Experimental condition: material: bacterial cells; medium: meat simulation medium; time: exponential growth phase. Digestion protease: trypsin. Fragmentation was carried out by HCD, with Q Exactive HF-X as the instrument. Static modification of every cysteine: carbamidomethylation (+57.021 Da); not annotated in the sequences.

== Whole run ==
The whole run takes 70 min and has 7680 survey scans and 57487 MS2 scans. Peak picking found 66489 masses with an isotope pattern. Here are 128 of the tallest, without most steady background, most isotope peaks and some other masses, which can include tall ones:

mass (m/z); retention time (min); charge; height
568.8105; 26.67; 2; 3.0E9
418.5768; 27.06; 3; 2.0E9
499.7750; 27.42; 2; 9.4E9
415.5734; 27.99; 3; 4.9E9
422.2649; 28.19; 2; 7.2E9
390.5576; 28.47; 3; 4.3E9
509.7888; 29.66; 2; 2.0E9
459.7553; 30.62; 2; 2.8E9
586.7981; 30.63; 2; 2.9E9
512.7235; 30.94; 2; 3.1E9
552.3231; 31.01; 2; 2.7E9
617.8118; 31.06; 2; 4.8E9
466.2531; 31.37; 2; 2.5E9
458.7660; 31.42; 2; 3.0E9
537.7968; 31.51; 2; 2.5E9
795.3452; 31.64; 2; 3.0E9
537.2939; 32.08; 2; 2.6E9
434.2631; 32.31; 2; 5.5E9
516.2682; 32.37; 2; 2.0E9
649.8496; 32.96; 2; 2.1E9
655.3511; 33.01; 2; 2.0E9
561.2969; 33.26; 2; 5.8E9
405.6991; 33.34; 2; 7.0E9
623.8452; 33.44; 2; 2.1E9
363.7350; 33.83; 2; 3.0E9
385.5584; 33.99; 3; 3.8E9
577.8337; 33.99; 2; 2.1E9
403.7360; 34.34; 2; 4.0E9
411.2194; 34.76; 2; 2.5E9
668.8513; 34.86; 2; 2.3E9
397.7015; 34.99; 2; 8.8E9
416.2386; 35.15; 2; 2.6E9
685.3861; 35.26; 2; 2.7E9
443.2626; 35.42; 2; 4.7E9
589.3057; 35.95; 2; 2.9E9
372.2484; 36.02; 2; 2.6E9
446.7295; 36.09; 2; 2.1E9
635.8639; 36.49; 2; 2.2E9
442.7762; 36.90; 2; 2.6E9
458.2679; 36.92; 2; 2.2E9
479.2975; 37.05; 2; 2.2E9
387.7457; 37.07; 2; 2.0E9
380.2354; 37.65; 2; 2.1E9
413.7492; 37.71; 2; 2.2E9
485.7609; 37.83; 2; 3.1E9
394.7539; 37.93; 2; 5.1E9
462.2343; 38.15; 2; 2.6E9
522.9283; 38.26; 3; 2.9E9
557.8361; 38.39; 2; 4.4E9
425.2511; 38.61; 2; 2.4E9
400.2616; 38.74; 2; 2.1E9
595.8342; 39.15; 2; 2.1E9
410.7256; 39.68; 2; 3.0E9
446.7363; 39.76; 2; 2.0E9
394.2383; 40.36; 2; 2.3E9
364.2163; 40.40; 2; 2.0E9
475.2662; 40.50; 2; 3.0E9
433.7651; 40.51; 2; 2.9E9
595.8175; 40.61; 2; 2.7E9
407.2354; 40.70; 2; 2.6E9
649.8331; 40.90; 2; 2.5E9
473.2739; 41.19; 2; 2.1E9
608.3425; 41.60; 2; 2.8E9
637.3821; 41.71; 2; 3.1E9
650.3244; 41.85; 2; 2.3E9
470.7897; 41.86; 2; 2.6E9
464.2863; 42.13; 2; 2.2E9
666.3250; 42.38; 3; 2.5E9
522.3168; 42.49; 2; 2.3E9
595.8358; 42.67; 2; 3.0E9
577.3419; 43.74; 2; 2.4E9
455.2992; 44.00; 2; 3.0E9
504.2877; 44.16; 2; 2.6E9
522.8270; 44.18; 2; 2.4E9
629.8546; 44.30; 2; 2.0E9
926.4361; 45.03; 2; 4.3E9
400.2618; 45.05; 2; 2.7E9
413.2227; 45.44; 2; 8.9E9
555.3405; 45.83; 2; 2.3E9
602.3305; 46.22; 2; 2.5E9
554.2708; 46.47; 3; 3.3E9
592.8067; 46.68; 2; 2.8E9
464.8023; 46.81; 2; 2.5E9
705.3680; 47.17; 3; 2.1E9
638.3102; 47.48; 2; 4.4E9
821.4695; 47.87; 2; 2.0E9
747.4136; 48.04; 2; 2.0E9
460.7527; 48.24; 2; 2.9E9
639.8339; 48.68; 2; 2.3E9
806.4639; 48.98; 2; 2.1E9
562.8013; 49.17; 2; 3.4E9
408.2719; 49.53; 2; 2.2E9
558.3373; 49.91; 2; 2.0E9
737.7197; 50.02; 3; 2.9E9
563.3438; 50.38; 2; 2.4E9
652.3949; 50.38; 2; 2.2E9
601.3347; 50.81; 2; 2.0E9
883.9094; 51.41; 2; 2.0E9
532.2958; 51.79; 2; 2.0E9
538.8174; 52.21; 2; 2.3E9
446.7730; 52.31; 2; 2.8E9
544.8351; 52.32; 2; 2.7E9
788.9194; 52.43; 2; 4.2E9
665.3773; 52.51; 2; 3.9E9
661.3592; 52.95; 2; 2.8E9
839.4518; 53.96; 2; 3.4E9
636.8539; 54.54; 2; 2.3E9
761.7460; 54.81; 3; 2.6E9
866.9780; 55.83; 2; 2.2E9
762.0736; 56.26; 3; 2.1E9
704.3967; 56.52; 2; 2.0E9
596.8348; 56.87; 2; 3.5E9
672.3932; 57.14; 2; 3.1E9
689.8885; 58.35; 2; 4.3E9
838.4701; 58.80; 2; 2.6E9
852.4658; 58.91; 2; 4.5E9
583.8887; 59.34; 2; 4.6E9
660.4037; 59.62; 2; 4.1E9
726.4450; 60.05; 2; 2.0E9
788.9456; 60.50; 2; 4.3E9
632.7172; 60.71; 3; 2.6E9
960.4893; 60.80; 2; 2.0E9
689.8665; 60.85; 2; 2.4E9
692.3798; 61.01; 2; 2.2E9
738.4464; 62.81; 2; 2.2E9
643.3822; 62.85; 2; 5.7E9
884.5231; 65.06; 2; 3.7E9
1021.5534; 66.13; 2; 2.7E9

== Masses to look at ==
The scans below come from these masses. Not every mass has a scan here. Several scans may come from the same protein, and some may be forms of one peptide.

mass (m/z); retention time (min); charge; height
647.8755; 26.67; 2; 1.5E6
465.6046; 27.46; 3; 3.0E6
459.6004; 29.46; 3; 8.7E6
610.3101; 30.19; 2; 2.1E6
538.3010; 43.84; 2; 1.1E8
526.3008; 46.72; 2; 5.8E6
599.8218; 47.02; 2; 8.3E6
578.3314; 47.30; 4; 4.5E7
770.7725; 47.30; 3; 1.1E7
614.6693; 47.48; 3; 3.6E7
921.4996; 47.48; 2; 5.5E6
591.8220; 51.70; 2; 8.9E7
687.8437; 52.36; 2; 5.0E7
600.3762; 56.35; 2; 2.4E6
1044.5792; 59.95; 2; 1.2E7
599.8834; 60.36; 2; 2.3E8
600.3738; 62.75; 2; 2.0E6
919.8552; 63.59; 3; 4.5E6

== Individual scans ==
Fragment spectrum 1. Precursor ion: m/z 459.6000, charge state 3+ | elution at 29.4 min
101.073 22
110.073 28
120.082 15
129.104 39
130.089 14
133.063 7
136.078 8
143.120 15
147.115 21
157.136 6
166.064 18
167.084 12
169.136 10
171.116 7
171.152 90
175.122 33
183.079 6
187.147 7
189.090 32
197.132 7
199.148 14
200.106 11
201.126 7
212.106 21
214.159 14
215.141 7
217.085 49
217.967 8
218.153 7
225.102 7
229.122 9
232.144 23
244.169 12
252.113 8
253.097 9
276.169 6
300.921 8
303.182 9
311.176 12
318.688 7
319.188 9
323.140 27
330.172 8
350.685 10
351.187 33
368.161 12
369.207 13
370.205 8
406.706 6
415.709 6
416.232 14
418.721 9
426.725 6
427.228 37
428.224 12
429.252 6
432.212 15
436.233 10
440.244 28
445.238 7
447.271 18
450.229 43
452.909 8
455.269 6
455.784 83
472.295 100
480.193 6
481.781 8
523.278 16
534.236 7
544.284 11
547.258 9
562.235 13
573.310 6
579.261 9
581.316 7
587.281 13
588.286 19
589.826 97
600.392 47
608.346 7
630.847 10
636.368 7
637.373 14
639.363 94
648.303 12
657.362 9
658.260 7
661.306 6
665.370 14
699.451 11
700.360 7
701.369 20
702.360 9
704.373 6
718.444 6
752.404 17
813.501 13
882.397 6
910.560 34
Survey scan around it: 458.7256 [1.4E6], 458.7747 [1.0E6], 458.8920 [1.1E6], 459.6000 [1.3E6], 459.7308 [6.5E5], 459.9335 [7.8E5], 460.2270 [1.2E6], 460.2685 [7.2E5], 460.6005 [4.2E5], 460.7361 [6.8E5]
Fragment annotation:
* 171.152 = a2
* 175.122 = y1
* 199.148 = b2
* 276.169 = y2
* 311.176 = internal PNV
* 368.161 = internal VNGN[Ammonia-loss]
* 447.271 = y8-17^2
* 455.269 = y4-17
* 455.784 = y8^2
* 472.295 = y4
* 547.258 = b6-17
* 581.316 = y11-17^2
* 589.826 = y11^2
* 600.392 = y5
* 630.847 = y12-17^2
* 639.363 = y12^2
* 661.306 = b7-17
* 813.501 = y7
* 910.560 = y8
Interpretation: VVNGN[Ammonia-loss]PNVKPVTR
Est. probability: 35%
Also possible: VVN[Ammonia-loss]GNPNVKPVTR, probability 35%

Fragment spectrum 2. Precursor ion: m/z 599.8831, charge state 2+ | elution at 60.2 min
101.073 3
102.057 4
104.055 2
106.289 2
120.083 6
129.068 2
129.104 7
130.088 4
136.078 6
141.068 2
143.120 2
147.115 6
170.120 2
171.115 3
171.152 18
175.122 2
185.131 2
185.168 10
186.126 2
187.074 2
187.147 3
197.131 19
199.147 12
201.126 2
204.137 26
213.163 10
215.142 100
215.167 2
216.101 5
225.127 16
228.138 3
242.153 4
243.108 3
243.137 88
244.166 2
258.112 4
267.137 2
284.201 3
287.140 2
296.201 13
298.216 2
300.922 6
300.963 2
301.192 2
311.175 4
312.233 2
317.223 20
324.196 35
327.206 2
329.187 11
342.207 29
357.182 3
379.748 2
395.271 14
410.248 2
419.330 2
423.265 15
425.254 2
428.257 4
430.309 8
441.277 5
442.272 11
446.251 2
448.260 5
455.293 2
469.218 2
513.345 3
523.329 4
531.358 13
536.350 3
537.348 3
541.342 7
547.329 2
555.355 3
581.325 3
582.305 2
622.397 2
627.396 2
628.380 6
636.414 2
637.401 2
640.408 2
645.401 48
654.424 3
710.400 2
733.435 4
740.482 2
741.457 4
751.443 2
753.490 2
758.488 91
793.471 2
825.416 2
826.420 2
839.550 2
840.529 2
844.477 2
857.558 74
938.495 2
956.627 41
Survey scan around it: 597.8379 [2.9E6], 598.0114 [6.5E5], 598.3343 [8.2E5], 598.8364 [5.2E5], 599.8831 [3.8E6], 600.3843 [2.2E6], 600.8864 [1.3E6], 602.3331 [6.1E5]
Fragment annotation:
* 102.057 = a1
* 129.104 = y1-18
* 130.088 = y1-17
* 143.120 = internal LG-28
* 147.115 = y1
* 171.115 = internal LG
* 171.152 = internal VV-28
* 185.168 = internal LV-28
* 186.126 = y2-18
* 199.147 = internal VV
* 204.137 = y2
* 213.163 = internal LV
* 215.142 = a2
* 216.101 = internal NT
* 225.127 = b2-18
* 228.138 = internal LN
* 243.137 = b2
* 284.201 = internal LLG
* 311.175 = internal LNT-18
* 312.233 = internal LVV
* 317.223 = y3
* 324.196 = b3-18
* 327.206 = internal VLN
* 329.187 = internal LNT
* 342.207 = b3
* 379.748 = y7^2
* 423.265 = b4-18
* 428.257 = internal VLNT
* 430.309 = y4
* 441.277 = b4
* 442.272 = internal LNTL
* 513.345 = y5-18
* 531.358 = y5
* 536.350 = b5-18
* 627.396 = y6-18
* 628.380 = y6-17
* 645.401 = y6
* 740.482 = y7-18
* 741.457 = y7-17
* 751.443 = b7-18
* 758.488 = y7
* 839.550 = y8-18
* 840.529 = y8-17
* 857.558 = y8
* 956.627 = y9
Interpretation: ELVVLNTLLGK
Est. probability: 99%

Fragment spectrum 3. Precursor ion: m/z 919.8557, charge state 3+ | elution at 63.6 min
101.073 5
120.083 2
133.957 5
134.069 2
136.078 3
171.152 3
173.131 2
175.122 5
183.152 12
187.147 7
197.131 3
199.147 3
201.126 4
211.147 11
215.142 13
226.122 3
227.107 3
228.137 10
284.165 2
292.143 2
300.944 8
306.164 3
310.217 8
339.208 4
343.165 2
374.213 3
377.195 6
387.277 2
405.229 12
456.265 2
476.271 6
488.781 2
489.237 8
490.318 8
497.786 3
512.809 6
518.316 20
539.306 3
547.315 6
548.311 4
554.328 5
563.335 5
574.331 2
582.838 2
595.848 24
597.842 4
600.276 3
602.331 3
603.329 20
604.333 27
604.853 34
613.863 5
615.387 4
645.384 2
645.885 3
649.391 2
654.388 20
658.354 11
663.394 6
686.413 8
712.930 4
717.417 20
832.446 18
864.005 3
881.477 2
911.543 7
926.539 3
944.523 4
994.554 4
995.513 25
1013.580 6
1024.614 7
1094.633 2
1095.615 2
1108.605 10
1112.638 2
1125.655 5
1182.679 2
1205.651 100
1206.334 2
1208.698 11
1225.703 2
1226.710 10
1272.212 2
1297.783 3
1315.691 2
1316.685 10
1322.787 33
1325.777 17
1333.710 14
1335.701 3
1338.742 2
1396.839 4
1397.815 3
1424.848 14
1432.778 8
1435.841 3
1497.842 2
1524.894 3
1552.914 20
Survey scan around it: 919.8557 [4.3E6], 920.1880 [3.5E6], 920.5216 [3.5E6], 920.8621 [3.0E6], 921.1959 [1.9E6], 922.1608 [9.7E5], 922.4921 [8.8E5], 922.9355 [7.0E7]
Fragment annotation:
* 101.073 = imm. Q
* 136.078 = imm. Y
* 171.152 = internal VV-28
* 173.131 = internal TV-28
* 175.122 = y1
* 183.152 = internal PL-28
* 187.147 = a2
* 197.131 = b2-18
* 199.147 = internal VV
* 201.126 = internal TV
* 211.147 = internal PL
* 215.142 = b2
* 226.122 = internal PQ
* 228.137 = internal VQ
* 306.164 = y2
* 310.217 = b3-18
* 339.208 = internal PQL
* 374.213 = internal PLY
* 456.265 = b8^2
* 476.271 = y4
* 512.809 = b9^2
* 547.315 = y5
* 554.328 = b10-18^2
* 563.335 = b10^2
* 602.331 = internal PLYDI
* 603.329 = y11^2
* 604.333 = y6
* 604.853 = b11-18^2
* 613.863 = b11^2
* 654.388 = b12-18^2
* 658.354 = y12-18^2
* 663.394 = b12^2
* 686.413 = b6
* 712.930 = b13^2
* 717.417 = y7
* 832.446 = y8
* 995.513 = y9
* 1024.614 = b9
* 1108.605 = y10
* 1125.655 = b10
* 1182.679 = b22-17^2
* 1205.651 = y11
* 1208.698 = b11-18
* 1226.710 = b11
* 1272.212 = y23^2
* 1297.783 = a12
* 1315.691 = y12-18
* 1316.685 = y12-17
* 1325.777 = b12
* 1333.710 = y12
* 1424.848 = b13
* 1432.778 = y13
* 1552.914 = b14
Interpretation: ITLMARPQLTTVVQPLYDIGAVAMR
Est. probability: 99%

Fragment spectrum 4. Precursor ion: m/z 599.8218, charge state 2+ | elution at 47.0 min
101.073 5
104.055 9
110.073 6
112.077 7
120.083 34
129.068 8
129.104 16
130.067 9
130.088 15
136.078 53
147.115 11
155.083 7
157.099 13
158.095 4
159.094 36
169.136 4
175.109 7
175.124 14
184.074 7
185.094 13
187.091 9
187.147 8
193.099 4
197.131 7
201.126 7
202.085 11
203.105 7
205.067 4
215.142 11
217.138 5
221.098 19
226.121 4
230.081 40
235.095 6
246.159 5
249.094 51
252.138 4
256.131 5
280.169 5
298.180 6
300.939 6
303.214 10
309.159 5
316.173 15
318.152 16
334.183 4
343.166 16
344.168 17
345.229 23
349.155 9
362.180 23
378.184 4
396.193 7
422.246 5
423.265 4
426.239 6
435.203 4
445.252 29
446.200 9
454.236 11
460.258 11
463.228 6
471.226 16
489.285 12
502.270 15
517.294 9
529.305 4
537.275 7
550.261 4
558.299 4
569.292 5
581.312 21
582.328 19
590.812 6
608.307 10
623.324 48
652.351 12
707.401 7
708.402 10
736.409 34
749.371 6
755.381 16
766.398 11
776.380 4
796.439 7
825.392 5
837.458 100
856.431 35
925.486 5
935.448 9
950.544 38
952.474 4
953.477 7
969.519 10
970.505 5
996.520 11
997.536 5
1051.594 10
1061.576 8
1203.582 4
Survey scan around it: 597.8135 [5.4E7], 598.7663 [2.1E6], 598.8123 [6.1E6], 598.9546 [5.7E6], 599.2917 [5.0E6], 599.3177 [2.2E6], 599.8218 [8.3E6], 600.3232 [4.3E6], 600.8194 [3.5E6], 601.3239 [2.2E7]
Fragment annotation:
* 104.055 = imm. M
* 136.078 = imm. Y
* 158.095 = y1-17
* 175.124 = y1
* 185.094 = b2-64
* 221.098 = a2
* 246.159 = y2
* 249.094 = b2
* 298.180 = b3-64
* 334.183 = a3
* 344.168 = b3-18
* 345.229 = y3
* 362.180 = b3
* 460.258 = y4
* 463.228 = b4
* 517.294 = y9-18^2
* 558.299 = b5-18
* 590.812 = p-18^2
* 623.324 = y5
* 736.409 = y6
* 837.458 = y7
* 925.486 = a8
* 950.544 = y8
* 953.477 = b8
* 1051.594 = y9
Interpretation: M[Oxidation]TITIYDVAR
Est. probability: 99%
Probably mixed in: NDITFADQFK [z=2] - y1 147.115, b2 230.081, b3 343.166, y3 422.246, y4 537.275, y6 755.381, y7 856.431, y8 969.519

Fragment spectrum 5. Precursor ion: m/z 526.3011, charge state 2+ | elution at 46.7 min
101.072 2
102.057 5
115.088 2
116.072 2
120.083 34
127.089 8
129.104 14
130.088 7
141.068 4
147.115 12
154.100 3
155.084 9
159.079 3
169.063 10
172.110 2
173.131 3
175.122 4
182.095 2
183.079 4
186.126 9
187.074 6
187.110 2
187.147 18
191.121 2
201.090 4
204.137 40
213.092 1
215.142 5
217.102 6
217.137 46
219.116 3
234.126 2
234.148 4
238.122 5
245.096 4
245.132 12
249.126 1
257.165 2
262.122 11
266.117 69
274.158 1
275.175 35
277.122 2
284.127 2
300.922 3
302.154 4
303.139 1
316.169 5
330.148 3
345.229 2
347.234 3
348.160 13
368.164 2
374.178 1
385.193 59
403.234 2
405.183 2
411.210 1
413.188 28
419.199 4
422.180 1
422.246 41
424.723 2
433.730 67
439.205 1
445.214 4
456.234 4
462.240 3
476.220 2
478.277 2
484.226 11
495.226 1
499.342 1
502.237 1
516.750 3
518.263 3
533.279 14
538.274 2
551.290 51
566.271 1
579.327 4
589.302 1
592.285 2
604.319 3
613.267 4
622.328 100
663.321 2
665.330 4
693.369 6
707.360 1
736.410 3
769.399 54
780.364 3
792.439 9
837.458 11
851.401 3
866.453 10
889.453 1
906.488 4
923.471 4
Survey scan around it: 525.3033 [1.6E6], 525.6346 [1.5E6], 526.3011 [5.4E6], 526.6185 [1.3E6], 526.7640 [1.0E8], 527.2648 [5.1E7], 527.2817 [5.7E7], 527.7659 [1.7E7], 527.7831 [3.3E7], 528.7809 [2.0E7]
Relative to scan 4, this peptide measures about 147.04 Da lighter. Recurring here: that scan's y1, y3, y6 and y7. Moved by the same mass: that scan's b3 to 215.142 (b2 here).
Fragment annotation:
* 175.122 = y1
* 187.147 = a2
* 215.142 = b2
* 345.229 = y3
* 736.410 = y6
* 837.458 = y7
Interpretation: TITIYDVAR
Est. probability: 90%
Probably mixed in: EGPFAEFAGK [z=2] - y1 147.115, b2 187.074, y2 204.137, y3 275.175, b3 284.127, y4 422.246, b5 502.237, y5 551.290, y6 622.328, y7 769.399, y8 866.453, y9 923.471

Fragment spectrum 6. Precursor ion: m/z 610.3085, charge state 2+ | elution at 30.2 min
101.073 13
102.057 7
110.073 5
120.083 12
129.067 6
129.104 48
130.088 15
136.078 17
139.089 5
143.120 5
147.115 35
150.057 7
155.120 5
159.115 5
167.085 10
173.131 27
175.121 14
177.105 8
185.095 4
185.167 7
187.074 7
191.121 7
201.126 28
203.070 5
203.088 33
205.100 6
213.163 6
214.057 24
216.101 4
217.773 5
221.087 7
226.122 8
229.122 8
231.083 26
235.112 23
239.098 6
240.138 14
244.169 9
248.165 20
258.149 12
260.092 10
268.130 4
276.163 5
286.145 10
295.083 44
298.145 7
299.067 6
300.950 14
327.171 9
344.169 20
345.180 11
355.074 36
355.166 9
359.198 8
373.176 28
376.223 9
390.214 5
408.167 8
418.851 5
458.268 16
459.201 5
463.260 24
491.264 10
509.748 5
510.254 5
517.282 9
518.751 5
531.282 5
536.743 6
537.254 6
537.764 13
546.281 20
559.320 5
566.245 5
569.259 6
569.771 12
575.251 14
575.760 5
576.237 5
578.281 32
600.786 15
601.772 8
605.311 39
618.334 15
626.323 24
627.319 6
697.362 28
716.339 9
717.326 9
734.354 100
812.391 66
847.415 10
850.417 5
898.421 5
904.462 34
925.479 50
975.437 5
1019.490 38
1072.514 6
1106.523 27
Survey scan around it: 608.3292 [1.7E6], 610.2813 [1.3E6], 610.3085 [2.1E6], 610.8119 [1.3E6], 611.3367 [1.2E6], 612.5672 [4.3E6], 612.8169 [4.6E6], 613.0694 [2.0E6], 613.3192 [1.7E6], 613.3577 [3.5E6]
Fragment annotation:
* 102.057 = imm. E
* 173.131 = a2
* 175.121 = y1
* 201.126 = b2
* 260.092 = internal SDG
* 286.145 = internal DGI
* 298.145 = b3-18
* 345.180 = a4
* 355.166 = b4-18
* 373.176 = b4
* 390.214 = y3
* 491.264 = y4
* 605.311 = y5
* 716.339 = y6-18
* 717.326 = y6-17
* 734.354 = y6
* 812.391 = b8-18
* 904.462 = y8
* 1019.490 = y9
* 1106.523 = y10
Interpretation: LSDGIENTNTR
Est. probability: 99%

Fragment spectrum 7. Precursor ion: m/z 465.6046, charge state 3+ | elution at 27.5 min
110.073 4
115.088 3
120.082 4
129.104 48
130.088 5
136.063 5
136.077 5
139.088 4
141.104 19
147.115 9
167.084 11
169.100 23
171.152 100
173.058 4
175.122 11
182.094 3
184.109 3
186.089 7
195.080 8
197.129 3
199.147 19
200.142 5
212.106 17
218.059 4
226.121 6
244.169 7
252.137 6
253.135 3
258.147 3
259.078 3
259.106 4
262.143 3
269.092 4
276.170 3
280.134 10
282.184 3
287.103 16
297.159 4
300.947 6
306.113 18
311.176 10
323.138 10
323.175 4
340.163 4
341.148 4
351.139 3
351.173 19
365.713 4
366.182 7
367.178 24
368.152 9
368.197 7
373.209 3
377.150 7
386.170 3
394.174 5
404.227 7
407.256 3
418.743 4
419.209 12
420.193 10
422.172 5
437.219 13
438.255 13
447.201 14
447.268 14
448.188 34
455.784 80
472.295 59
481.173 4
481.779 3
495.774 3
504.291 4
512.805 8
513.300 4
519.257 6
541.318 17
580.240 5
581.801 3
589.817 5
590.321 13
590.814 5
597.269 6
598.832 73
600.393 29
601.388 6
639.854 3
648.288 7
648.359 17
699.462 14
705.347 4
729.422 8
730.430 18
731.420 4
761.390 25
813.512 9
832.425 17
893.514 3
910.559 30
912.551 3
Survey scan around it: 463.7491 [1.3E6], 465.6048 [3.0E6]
Fragment annotation:
* 171.152 = a2
* 173.058 = internal N[Deamidated]G
* 175.122 = y1
* 184.109 = internal NP-28
* 197.129 = internal PV
* 199.147 = b2
* 212.106 = internal NP
* 276.170 = y2
* 287.103 = internal N[Deamidated]GN
* 311.176 = internal PNV
* 386.170 = internal VN[Deamidated]GN
* 407.256 = y7^2
* 447.268 = y8-17^2
* 455.784 = y8^2
* 472.295 = y4
* 504.291 = y9-17^2
* 512.805 = y9^2
* 541.318 = y10^2
* 590.321 = y11-17^2
* 598.832 = y11^2
* 600.393 = y5
* 639.854 = y12-17^2
* 648.359 = y12^2
* 699.462 = y6
* 813.512 = y7
* 910.559 = y8
Interpretation: VVN[Deamidated]GNPNVKPVTR
Est. probability: 98%

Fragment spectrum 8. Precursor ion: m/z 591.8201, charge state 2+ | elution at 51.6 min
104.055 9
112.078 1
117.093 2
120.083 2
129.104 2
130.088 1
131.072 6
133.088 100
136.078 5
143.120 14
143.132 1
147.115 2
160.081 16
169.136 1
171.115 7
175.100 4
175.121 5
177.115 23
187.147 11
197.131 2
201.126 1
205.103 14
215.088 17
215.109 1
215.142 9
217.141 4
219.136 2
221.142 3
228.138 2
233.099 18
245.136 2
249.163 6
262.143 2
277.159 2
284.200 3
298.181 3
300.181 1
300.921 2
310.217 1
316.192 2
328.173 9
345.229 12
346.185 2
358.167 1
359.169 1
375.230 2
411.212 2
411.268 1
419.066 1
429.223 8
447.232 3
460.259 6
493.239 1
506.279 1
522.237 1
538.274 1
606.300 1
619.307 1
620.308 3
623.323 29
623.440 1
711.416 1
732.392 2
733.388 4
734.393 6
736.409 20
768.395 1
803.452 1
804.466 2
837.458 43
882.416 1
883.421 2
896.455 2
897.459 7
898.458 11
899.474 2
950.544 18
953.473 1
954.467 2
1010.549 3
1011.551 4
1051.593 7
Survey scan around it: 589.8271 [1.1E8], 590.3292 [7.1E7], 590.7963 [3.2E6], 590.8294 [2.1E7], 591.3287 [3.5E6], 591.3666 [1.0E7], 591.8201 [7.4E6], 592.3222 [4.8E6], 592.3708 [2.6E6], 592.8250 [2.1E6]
Compared with scan 4, the neutral mass is about 16.00 Da lighter. The peaks in common include that scan's y1, y3, y4, y5, y6, y7, y8 and y9. Moved by the same mass: that scan's b3 to 346.185, b4 to 447.232.
Fragment annotation:
* 104.055 = imm. M
* 136.078 = imm. Y
* 143.120 = internal VA-28
* 171.115 = internal VA
* 175.121 = y1
* 187.147 = internal TI-28
* 197.131 = internal TI-18
* 205.103 = a2
* 215.088 = b2-18
* 215.142 = internal TI
* 233.099 = b2
* 249.163 = internal IY-28
* 277.159 = internal IY
* 298.181 = internal TIT-18
* 316.192 = internal TIT
* 328.173 = b3-18
* 345.229 = y3
* 346.185 = b3
* 429.223 = b4-18
* 447.232 = b4
* 460.259 = y4
* 493.239 = internal TIYD
* 606.300 = y5-17
* 623.323 = y5
* 736.409 = y6
* 837.458 = y7
* 950.544 = y8
* 1051.593 = y9
Interpretation: MTITIYDVAR
Est. probability: 99%

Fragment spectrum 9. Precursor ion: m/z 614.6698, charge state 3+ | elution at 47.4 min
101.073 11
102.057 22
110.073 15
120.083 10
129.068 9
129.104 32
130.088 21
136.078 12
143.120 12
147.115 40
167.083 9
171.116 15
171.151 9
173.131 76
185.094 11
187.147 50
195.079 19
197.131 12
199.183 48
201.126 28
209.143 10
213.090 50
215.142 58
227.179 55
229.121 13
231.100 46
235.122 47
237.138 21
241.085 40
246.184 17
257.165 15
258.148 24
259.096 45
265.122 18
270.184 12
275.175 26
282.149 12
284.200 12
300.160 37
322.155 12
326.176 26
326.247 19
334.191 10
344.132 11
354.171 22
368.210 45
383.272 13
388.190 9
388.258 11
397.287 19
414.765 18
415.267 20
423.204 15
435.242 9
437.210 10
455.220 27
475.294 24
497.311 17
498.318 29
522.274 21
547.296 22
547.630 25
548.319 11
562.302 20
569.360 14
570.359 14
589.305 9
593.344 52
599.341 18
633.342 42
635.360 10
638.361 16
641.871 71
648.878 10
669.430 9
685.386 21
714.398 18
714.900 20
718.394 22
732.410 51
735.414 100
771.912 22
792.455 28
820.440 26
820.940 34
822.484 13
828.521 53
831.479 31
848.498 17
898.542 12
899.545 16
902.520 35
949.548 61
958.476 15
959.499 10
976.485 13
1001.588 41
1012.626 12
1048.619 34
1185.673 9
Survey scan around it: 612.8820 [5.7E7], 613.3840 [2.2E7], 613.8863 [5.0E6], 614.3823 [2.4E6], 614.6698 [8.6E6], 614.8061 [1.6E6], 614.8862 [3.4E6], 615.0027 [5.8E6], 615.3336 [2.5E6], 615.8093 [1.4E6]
Fragment annotation:
* 101.073 = imm. Q
* 102.057 = a1
* 110.073 = imm. H
* 129.104 = y1-18
* 130.088 = y1-17
* 136.078 = imm. Y
* 147.115 = y1
* 231.100 = a2
* 241.085 = b2-18
* 257.165 = y2-18
* 258.148 = y2-17
* 259.096 = b2
* 275.175 = y2
* 322.155 = internal SPH
* 334.191 = internal PHV
* 354.171 = b3-18
* 368.210 = y6^2
* 388.258 = y3
* 423.204 = internal TSPH
* 435.242 = internal PHVT
* 455.220 = b4-18
* 475.294 = y4
* 589.305 = internal PYSIQ
* 593.344 = y10^2
* 638.361 = y5
* 641.871 = y11^2
* 685.386 = y12^2
* 718.394 = y6-17
* 735.414 = y6
* 792.455 = y14^2
* 831.479 = y7-17
* 848.498 = y7
* 949.548 = y8
* 976.485 = b9-18
* 1048.619 = y9
* 1185.673 = y10
Interpretation: EEITSPHVTLPYSIQK
Est. probability: 99%
Probably mixed in: IIVAVVASNVSR [z=2] - b2 227.179, b3 326.247, b4 397.287, y5 562.302, y6 633.342, y7 732.410, y9 902.520, y10 1001.588

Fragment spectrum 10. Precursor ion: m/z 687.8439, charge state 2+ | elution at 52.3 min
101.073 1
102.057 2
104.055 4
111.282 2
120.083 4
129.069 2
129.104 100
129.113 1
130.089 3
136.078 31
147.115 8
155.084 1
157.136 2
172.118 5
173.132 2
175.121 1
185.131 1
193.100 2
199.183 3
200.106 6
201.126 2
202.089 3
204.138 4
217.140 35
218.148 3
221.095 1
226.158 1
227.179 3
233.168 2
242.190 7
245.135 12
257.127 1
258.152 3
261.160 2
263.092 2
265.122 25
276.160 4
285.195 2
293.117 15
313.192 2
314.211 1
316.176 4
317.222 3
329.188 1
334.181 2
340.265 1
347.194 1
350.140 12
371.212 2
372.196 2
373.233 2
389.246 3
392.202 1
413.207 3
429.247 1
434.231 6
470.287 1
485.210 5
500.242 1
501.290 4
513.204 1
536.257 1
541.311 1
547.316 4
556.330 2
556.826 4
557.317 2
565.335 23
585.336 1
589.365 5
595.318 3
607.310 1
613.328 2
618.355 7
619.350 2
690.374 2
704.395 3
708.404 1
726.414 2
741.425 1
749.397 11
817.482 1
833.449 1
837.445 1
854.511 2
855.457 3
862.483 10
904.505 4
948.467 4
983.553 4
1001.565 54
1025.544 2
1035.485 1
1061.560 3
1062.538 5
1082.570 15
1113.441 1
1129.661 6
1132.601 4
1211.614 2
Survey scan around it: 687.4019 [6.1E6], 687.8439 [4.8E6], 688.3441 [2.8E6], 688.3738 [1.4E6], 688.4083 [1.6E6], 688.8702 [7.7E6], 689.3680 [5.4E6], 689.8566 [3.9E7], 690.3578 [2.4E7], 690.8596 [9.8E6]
Fragment annotation:
* 102.057 = imm. E
* 104.055 = imm. M
* 129.104 = y1-18
* 130.089 = y1-17
* 136.078 = imm. Y
* 147.115 = y1
* 201.126 = y2-17
* 265.122 = a2
* 293.117 = b2
* 316.176 = internal LMA
* 329.188 = y3-18
* 334.181 = internal GYL
* 347.194 = y3
* 350.140 = b3
* 434.231 = y4
* 485.210 = a4
* 513.204 = b4
* 547.316 = y5
* 618.355 = y6
* 749.397 = y7
* 862.483 = y8
* 1025.544 = y9
* 1082.570 = y10
* 1211.614 = y11
Interpretation: YEGYLMALSEAK
Est. probability: 99%
Probably mixed in: MIKPSIDSLLEK [z=2] - b2 245.135, y2 276.160, b3 373.233, y3 389.246, b4 470.287, b5 557.317, y5 589.365, y6 704.395, y7 817.482, y8 904.505, y9 1001.565, y10 1129.661

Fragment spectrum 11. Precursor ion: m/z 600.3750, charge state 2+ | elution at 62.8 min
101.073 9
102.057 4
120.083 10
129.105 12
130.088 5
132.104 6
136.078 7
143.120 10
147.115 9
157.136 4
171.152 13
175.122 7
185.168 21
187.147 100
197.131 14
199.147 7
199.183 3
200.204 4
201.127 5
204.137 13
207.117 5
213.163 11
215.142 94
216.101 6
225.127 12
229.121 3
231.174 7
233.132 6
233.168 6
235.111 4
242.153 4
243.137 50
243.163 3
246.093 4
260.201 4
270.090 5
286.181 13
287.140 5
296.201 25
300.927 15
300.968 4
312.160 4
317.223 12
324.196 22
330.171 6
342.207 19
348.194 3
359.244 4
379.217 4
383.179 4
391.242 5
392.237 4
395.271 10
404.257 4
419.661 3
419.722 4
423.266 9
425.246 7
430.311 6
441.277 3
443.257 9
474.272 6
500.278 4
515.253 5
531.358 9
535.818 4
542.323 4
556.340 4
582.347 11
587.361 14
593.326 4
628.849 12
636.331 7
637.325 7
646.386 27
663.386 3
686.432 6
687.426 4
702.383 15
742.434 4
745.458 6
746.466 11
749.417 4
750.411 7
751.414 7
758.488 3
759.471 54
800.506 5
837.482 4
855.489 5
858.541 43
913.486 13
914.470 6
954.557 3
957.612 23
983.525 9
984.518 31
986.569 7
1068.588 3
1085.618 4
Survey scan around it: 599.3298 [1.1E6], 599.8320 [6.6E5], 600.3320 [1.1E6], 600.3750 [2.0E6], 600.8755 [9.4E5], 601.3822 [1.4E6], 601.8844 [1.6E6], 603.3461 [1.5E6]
Relative to scan 2, this peptide measures about 0.98 Da heavier. The peaks in common include that scan's b2, b3, b4, y1, y2, y3, y4 and y5. Moved by the same mass: that scan's y6 to 646.386, y7 to 759.471, y8 to 858.541, y9 to 957.612.
Fragment annotation:
* 102.057 = a1
* 129.105 = y1-18
* 130.088 = y1-17
* 147.115 = y1
* 204.137 = y2
* 215.142 = a2
* 225.127 = b2-18
* 243.137 = b2
* 312.160 = internal LN[Deamidated]T-18
* 317.223 = y3
* 324.196 = b3-18
* 330.171 = internal LN[Deamidated]T
* 342.207 = b3
* 423.266 = b4-18
* 430.311 = y4
* 441.277 = b4
* 443.257 = internal LN[Deamidated]TL
* 531.358 = y5
* 646.386 = y6
* 759.471 = y7
* 858.541 = y8
* 957.612 = y9
Interpretation: ELVVLN[Deamidated]TLLGK
Est. probability: 99%

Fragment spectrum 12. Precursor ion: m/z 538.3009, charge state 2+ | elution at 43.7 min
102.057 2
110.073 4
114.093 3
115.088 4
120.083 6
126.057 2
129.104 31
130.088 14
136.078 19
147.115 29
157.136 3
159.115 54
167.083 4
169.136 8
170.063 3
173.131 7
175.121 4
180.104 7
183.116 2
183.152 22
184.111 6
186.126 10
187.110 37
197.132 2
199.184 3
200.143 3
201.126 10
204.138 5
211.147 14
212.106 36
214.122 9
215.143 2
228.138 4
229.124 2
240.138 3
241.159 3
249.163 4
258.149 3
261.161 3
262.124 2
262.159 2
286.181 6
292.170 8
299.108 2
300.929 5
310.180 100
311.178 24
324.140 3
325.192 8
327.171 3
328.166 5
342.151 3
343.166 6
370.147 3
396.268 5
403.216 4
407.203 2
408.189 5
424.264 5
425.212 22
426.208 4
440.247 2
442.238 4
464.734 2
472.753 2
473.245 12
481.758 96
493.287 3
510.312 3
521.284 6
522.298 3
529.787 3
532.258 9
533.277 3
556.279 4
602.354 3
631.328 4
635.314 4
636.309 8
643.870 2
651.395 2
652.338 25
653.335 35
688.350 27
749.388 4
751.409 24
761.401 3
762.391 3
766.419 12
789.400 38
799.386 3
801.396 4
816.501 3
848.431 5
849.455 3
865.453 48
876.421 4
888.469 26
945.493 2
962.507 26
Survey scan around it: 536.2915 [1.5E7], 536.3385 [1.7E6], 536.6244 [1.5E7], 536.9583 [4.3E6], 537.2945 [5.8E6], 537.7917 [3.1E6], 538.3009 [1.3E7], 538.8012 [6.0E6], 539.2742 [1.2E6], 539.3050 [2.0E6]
Fragment annotation:
* 129.104 = y1-18
* 130.088 = y1-17
* 136.078 = imm. Y
* 147.115 = y1
* 183.152 = a2
* 184.111 = internal PN-28
* 186.126 = internal NV-28
* 200.143 = internal NI-28
* 211.147 = b2
* 212.106 = internal PN
* 214.122 = internal NV
* 228.138 = internal NI
* 292.170 = y2-18
* 310.180 = y2
* 311.178 = internal PNV
* 325.192 = b3
* 328.166 = internal NVN
* 343.166 = internal NID
* 396.268 = a4
* 424.264 = b4
* 425.212 = y3
* 442.238 = internal VNID
* 472.753 = y8-18^2
* 473.245 = y8-17^2
* 481.758 = y8^2
* 521.284 = b5-17
* 529.787 = p-17^2
* 635.314 = y5-17
* 651.395 = b6
* 652.338 = y5
* 653.335 = internal PNVNID
* 749.388 = b7-17
* 751.409 = y6
* 766.419 = b7
* 848.431 = y7-17
* 865.453 = y7
* 962.507 = y8
Interpretation: LPNVNIDYK
Est. probability: 99%

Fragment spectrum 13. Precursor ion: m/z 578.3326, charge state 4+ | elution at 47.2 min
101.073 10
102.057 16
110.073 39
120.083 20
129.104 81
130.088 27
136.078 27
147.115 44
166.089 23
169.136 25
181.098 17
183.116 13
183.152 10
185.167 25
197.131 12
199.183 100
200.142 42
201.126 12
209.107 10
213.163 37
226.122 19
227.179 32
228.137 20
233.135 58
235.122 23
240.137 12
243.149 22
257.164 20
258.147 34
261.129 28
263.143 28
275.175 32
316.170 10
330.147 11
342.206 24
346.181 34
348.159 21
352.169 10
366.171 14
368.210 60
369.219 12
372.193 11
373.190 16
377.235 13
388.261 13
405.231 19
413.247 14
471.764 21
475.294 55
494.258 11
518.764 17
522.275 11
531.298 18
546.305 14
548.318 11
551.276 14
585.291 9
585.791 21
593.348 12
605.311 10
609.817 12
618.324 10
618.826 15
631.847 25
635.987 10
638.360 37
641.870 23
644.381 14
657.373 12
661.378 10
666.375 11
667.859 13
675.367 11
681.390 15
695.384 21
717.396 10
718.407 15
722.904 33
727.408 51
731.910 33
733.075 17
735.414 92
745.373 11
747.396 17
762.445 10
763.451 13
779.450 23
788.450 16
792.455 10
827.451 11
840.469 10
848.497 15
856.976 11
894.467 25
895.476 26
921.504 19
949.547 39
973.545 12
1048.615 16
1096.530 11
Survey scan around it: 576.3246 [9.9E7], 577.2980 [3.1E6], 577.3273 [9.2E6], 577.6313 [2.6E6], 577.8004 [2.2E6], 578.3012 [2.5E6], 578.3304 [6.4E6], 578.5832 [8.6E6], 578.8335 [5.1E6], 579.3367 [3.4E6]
Relative to scan 9, this peptide measures about 468.31 Da heavier. The peaks in common include scan 9's y6, y6^2, y7, y8, y9, y10^2, y11^2 and y14^2. Shifted by that mass: that scan's b2 to 727.408 (b6 here).
Fragment annotation:
* 101.073 = imm. Q
* 102.057 = imm. E
* 110.073 = imm. H
* 129.104 = y1-18
* 130.088 = y1-17
* 136.078 = imm. Y
* 147.115 = y1
* 183.116 = internal VT-18
* 199.183 = a2
* 200.142 = internal LN-28
* 201.126 = internal VT
* 227.179 = b2
* 228.137 = internal LN
* 235.122 = internal PH
* 243.149 = internal NK
* 257.164 = y2-18
* 258.147 = y2-17
* 261.129 = internal PY
* 275.175 = y2
* 330.147 = internal PYS-18
* 348.159 = internal PYS
* 368.210 = y6^2
* 372.193 = internal NKE
* 388.261 = y3
* 475.294 = y4
* 593.348 = y10^2
* 631.847 = b11^2
* 638.360 = y5
* 641.870 = y11^2
* 657.373 = y17^3
* 681.390 = b12^2
* 695.384 = y18^3
* 717.396 = y6-18
* 722.904 = b13-18^2
* 727.408 = b6
* 731.910 = b13^2
* 733.075 = y19^3
* 735.414 = y6
* 779.450 = b14-18^2
* 788.450 = b14^2
* 792.455 = y14^2
* 848.497 = y7
* 856.976 = y15^2
* 921.504 = y16^2
* 949.547 = y8
* 1048.615 = y9
Interpretation: LLNKEEITSPHVTLPYSIQK
Est. probability: 99%

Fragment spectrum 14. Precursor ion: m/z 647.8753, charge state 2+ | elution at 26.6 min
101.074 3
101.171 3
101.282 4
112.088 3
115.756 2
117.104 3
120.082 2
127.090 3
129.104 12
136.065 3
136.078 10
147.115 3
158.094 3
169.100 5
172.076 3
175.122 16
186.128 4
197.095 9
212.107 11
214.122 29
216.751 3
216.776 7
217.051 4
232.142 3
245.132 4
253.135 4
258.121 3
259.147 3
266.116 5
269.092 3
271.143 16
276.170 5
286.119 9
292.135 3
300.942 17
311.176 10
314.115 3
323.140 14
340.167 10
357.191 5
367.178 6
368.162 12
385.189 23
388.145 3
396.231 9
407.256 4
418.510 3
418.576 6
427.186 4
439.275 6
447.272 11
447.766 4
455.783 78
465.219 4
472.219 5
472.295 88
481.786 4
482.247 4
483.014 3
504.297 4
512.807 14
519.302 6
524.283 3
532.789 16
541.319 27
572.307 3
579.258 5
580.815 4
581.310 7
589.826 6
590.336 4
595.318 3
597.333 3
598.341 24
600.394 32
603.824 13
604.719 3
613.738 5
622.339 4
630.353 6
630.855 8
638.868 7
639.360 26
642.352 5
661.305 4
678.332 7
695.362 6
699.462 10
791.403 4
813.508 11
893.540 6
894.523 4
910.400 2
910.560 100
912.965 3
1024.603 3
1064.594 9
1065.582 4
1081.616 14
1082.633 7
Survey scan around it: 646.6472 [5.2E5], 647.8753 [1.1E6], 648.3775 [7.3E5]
Relative to scan 7, this peptide measures about 100.06 Da lighter. Recurring here: that scan's y5, y6, y7, y7^2, y8, y8^2, y9^2 and y10^2. Moved by the same mass, divided by the ion's charge: that scan's y12^2 to 598.341 (y11^2 here).
Fragment annotation:
* 112.088 = imm. R-17
* 158.094 = y1-17
* 172.076 = internal NG
* 175.122 = y1
* 186.128 = a2
* 197.095 = b2-17
* 212.107 = internal NP
* 214.122 = b2
* 253.135 = b3-18
* 259.147 = y2-17
* 271.143 = b3
* 276.170 = y2
* 286.119 = internal NGN
* 311.176 = internal PNV
* 357.191 = a4
* 367.178 = b4-18
* 368.162 = b4-17
* 385.189 = b4
* 407.256 = y7^2
* 439.275 = internal PNVK
* 447.272 = y8-17^2
* 455.783 = y8^2
* 465.219 = b5-17
* 472.295 = y4
* 482.247 = b5
* 504.297 = y9-17^2
* 512.807 = y9^2
* 541.319 = y10^2
* 579.258 = b6-17
* 589.826 = y11-17^2
* 598.341 = y11^2
* 600.394 = y5
* 638.868 = p-18^2
* 639.360 = p-17^2
* 678.332 = b7-17
* 695.362 = b7
* 699.462 = y6
* 813.508 = y7
* 893.540 = y8-17
* 910.560 = y8
* 1024.603 = y9
* 1064.594 = y10-17
Interpretation: VNGNPNVKPVTR
Est. probability: 99%

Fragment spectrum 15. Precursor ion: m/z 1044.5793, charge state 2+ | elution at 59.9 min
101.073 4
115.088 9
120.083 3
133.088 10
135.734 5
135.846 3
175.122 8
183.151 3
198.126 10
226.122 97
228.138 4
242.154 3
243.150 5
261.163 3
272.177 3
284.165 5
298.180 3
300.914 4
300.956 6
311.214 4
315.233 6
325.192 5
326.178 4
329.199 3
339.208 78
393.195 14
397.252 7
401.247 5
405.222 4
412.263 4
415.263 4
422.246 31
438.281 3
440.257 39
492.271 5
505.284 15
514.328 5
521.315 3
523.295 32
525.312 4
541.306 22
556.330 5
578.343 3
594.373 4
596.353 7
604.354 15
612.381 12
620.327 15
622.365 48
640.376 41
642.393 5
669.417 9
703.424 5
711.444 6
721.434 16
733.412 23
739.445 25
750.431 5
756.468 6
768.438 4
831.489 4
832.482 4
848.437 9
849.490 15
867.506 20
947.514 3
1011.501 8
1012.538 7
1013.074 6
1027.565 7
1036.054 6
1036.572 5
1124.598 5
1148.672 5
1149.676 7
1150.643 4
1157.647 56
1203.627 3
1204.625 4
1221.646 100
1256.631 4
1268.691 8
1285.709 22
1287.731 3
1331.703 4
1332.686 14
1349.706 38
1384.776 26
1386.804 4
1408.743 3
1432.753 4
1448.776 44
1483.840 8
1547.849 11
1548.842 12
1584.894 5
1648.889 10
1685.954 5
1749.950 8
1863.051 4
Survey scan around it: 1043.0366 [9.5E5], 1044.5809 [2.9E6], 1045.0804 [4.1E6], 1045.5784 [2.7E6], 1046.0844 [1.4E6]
Fragment annotation:
* 101.073 = imm. Q
* 175.122 = y1
* 198.126 = a2
* 226.122 = b2
* 228.138 = internal VQ
* 242.154 = internal QL
* 311.214 = a3
* 325.192 = internal VQP
* 329.199 = y3-64
* 339.208 = b3
* 393.195 = y3
* 401.247 = internal TTVV
* 412.263 = a4
* 415.263 = internal LTTV
* 422.246 = b4-18
* 440.257 = b4
* 492.271 = y4
* 523.295 = b5-18
* 541.306 = b5
* 556.330 = y6-64
* 612.381 = a6
* 620.327 = y6
* 622.365 = b6-18
* 640.376 = b6
* 669.417 = y7-64
* 721.434 = b7-18
* 733.412 = y7
* 739.445 = b7
* 848.437 = y8
* 849.490 = b8-18
* 867.506 = b8
* 947.514 = y9-64
* 1011.501 = y9
* 1036.054 = p-17^2
* 1124.598 = y10
* 1157.647 = y11-64
* 1203.627 = y11-18
* 1204.625 = y11-17
* 1221.646 = y11
* 1285.709 = y12-64
* 1331.703 = y12-18
* 1332.686 = y12-17
* 1349.706 = y12
* 1384.776 = y13-64
* 1448.776 = y13
* 1483.840 = y14-64
* 1547.849 = y14
* 1548.842 = y14 M+1
* 1584.894 = y15-64
* 1648.889 = y15
* 1685.954 = y16-64
* 1749.950 = y16
Interpretation: PQLTTVVQPLYDIGAVAM[Oxidation]R
Est. probability: 99%

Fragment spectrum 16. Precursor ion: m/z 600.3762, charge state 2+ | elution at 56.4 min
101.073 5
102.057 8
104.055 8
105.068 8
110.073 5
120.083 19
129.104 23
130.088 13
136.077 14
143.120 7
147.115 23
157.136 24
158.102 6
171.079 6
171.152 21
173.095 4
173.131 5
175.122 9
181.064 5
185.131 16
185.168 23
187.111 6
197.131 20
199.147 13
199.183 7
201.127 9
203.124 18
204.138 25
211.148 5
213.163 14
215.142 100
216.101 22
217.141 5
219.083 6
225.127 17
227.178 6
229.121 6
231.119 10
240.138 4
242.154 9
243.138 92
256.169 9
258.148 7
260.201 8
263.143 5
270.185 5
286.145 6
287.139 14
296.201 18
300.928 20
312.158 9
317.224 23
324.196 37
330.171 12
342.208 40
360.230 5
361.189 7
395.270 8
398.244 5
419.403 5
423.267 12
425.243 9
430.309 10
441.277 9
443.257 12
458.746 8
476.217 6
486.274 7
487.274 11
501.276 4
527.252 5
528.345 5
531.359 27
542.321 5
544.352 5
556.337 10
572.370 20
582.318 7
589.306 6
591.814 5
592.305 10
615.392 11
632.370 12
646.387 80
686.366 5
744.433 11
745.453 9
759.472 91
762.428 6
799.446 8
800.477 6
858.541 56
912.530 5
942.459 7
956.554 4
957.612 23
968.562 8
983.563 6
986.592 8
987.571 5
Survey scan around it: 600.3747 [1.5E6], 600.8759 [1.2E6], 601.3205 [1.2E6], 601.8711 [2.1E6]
Same precursor as scan 11, but 6 min earlier. Shared peaks include scan 11's y2, y3, y4, y5, y6, y7, y8 and y9.
Fragment annotation:
* 102.057 = a1
* 129.104 = y1-18
* 130.088 = y1-17
* 147.115 = y1
* 171.152 = internal VV-28
* 185.168 = internal LV-28
* 187.111 = y2-17
* 199.147 = internal VV
* 199.183 = internal LL-28
* 201.127 = internal LN[Deamidated]-28
* 204.138 = y2
* 213.163 = internal LV
* 215.142 = a2
* 225.127 = b2-18
* 227.178 = internal LL
* 229.121 = internal LN[Deamidated]
* 243.138 = b2
* 312.158 = internal LN[Deamidated]T-18
* 317.224 = y3
* 324.196 = b3-18
* 330.171 = internal LN[Deamidated]T
* 342.208 = b3
* 423.267 = b4-18
* 430.309 = y4
* 441.277 = b4
* 443.257 = internal LN[Deamidated]TL
* 531.359 = y5
* 646.387 = y6
* 759.472 = y7
* 858.541 = y8
* 957.612 = y9
Interpretation: ELVVLN[Deamidated]TLLGK
Est. probability: 99%

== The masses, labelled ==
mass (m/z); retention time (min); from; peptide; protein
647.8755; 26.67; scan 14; VNGNPNVKPVTR; ccpA
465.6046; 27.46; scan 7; VVN[Deamidated]GNPNVKPVTR; ccpA
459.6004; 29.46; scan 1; VVNGN[Ammonia-loss]PNVKPVTR (only a guess); ccpA, if the peptide is right
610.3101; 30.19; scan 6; LSDGIENTNTR; ccpA
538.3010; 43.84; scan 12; LPNVNIDYK; ccpA
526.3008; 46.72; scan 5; TITIYDVAR; ccpA
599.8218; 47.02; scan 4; M[Oxidation]TITIYDVAR; ccpA
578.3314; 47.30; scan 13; LLNKEEITSPHVTLPYSIQK; ccpA
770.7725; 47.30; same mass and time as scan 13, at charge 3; LLNKEEITSPHVTLPYSIQK; ccpA
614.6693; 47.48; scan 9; EEITSPHVTLPYSIQK; ccpA
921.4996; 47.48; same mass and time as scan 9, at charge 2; EEITSPHVTLPYSIQK; ccpA
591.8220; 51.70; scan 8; MTITIYDVAR; ccpA
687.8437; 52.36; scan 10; YEGYLMALSEAK; ccpA
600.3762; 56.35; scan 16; ELVVLN[Deamidated]TLLGK; ccpA
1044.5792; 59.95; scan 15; PQLTTVVQPLYDIGAVAM[Oxidation]R; ccpA
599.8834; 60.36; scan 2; ELVVLNTLLGK; ccpA
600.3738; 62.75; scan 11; ELVVLN[Deamidated]TLLGK; ccpA
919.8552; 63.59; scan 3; ITLMARPQLTTVVQPLYDIGAVAMR; ccpA

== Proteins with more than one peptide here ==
- Scans 2, 3, 4, 5, 6, 7, 8, 9, 10, 11, 12, 13, 14, 15 and 16: 12 peptides of Catabolite control protein A (ccpA, A0A1D2KYW2). These scans cover residues 1-10, 22-34, 105-115, 154-162, 183-193, 196-207, 279-303 and 308-327 of its 332 residues. Scan 1 may belong here too.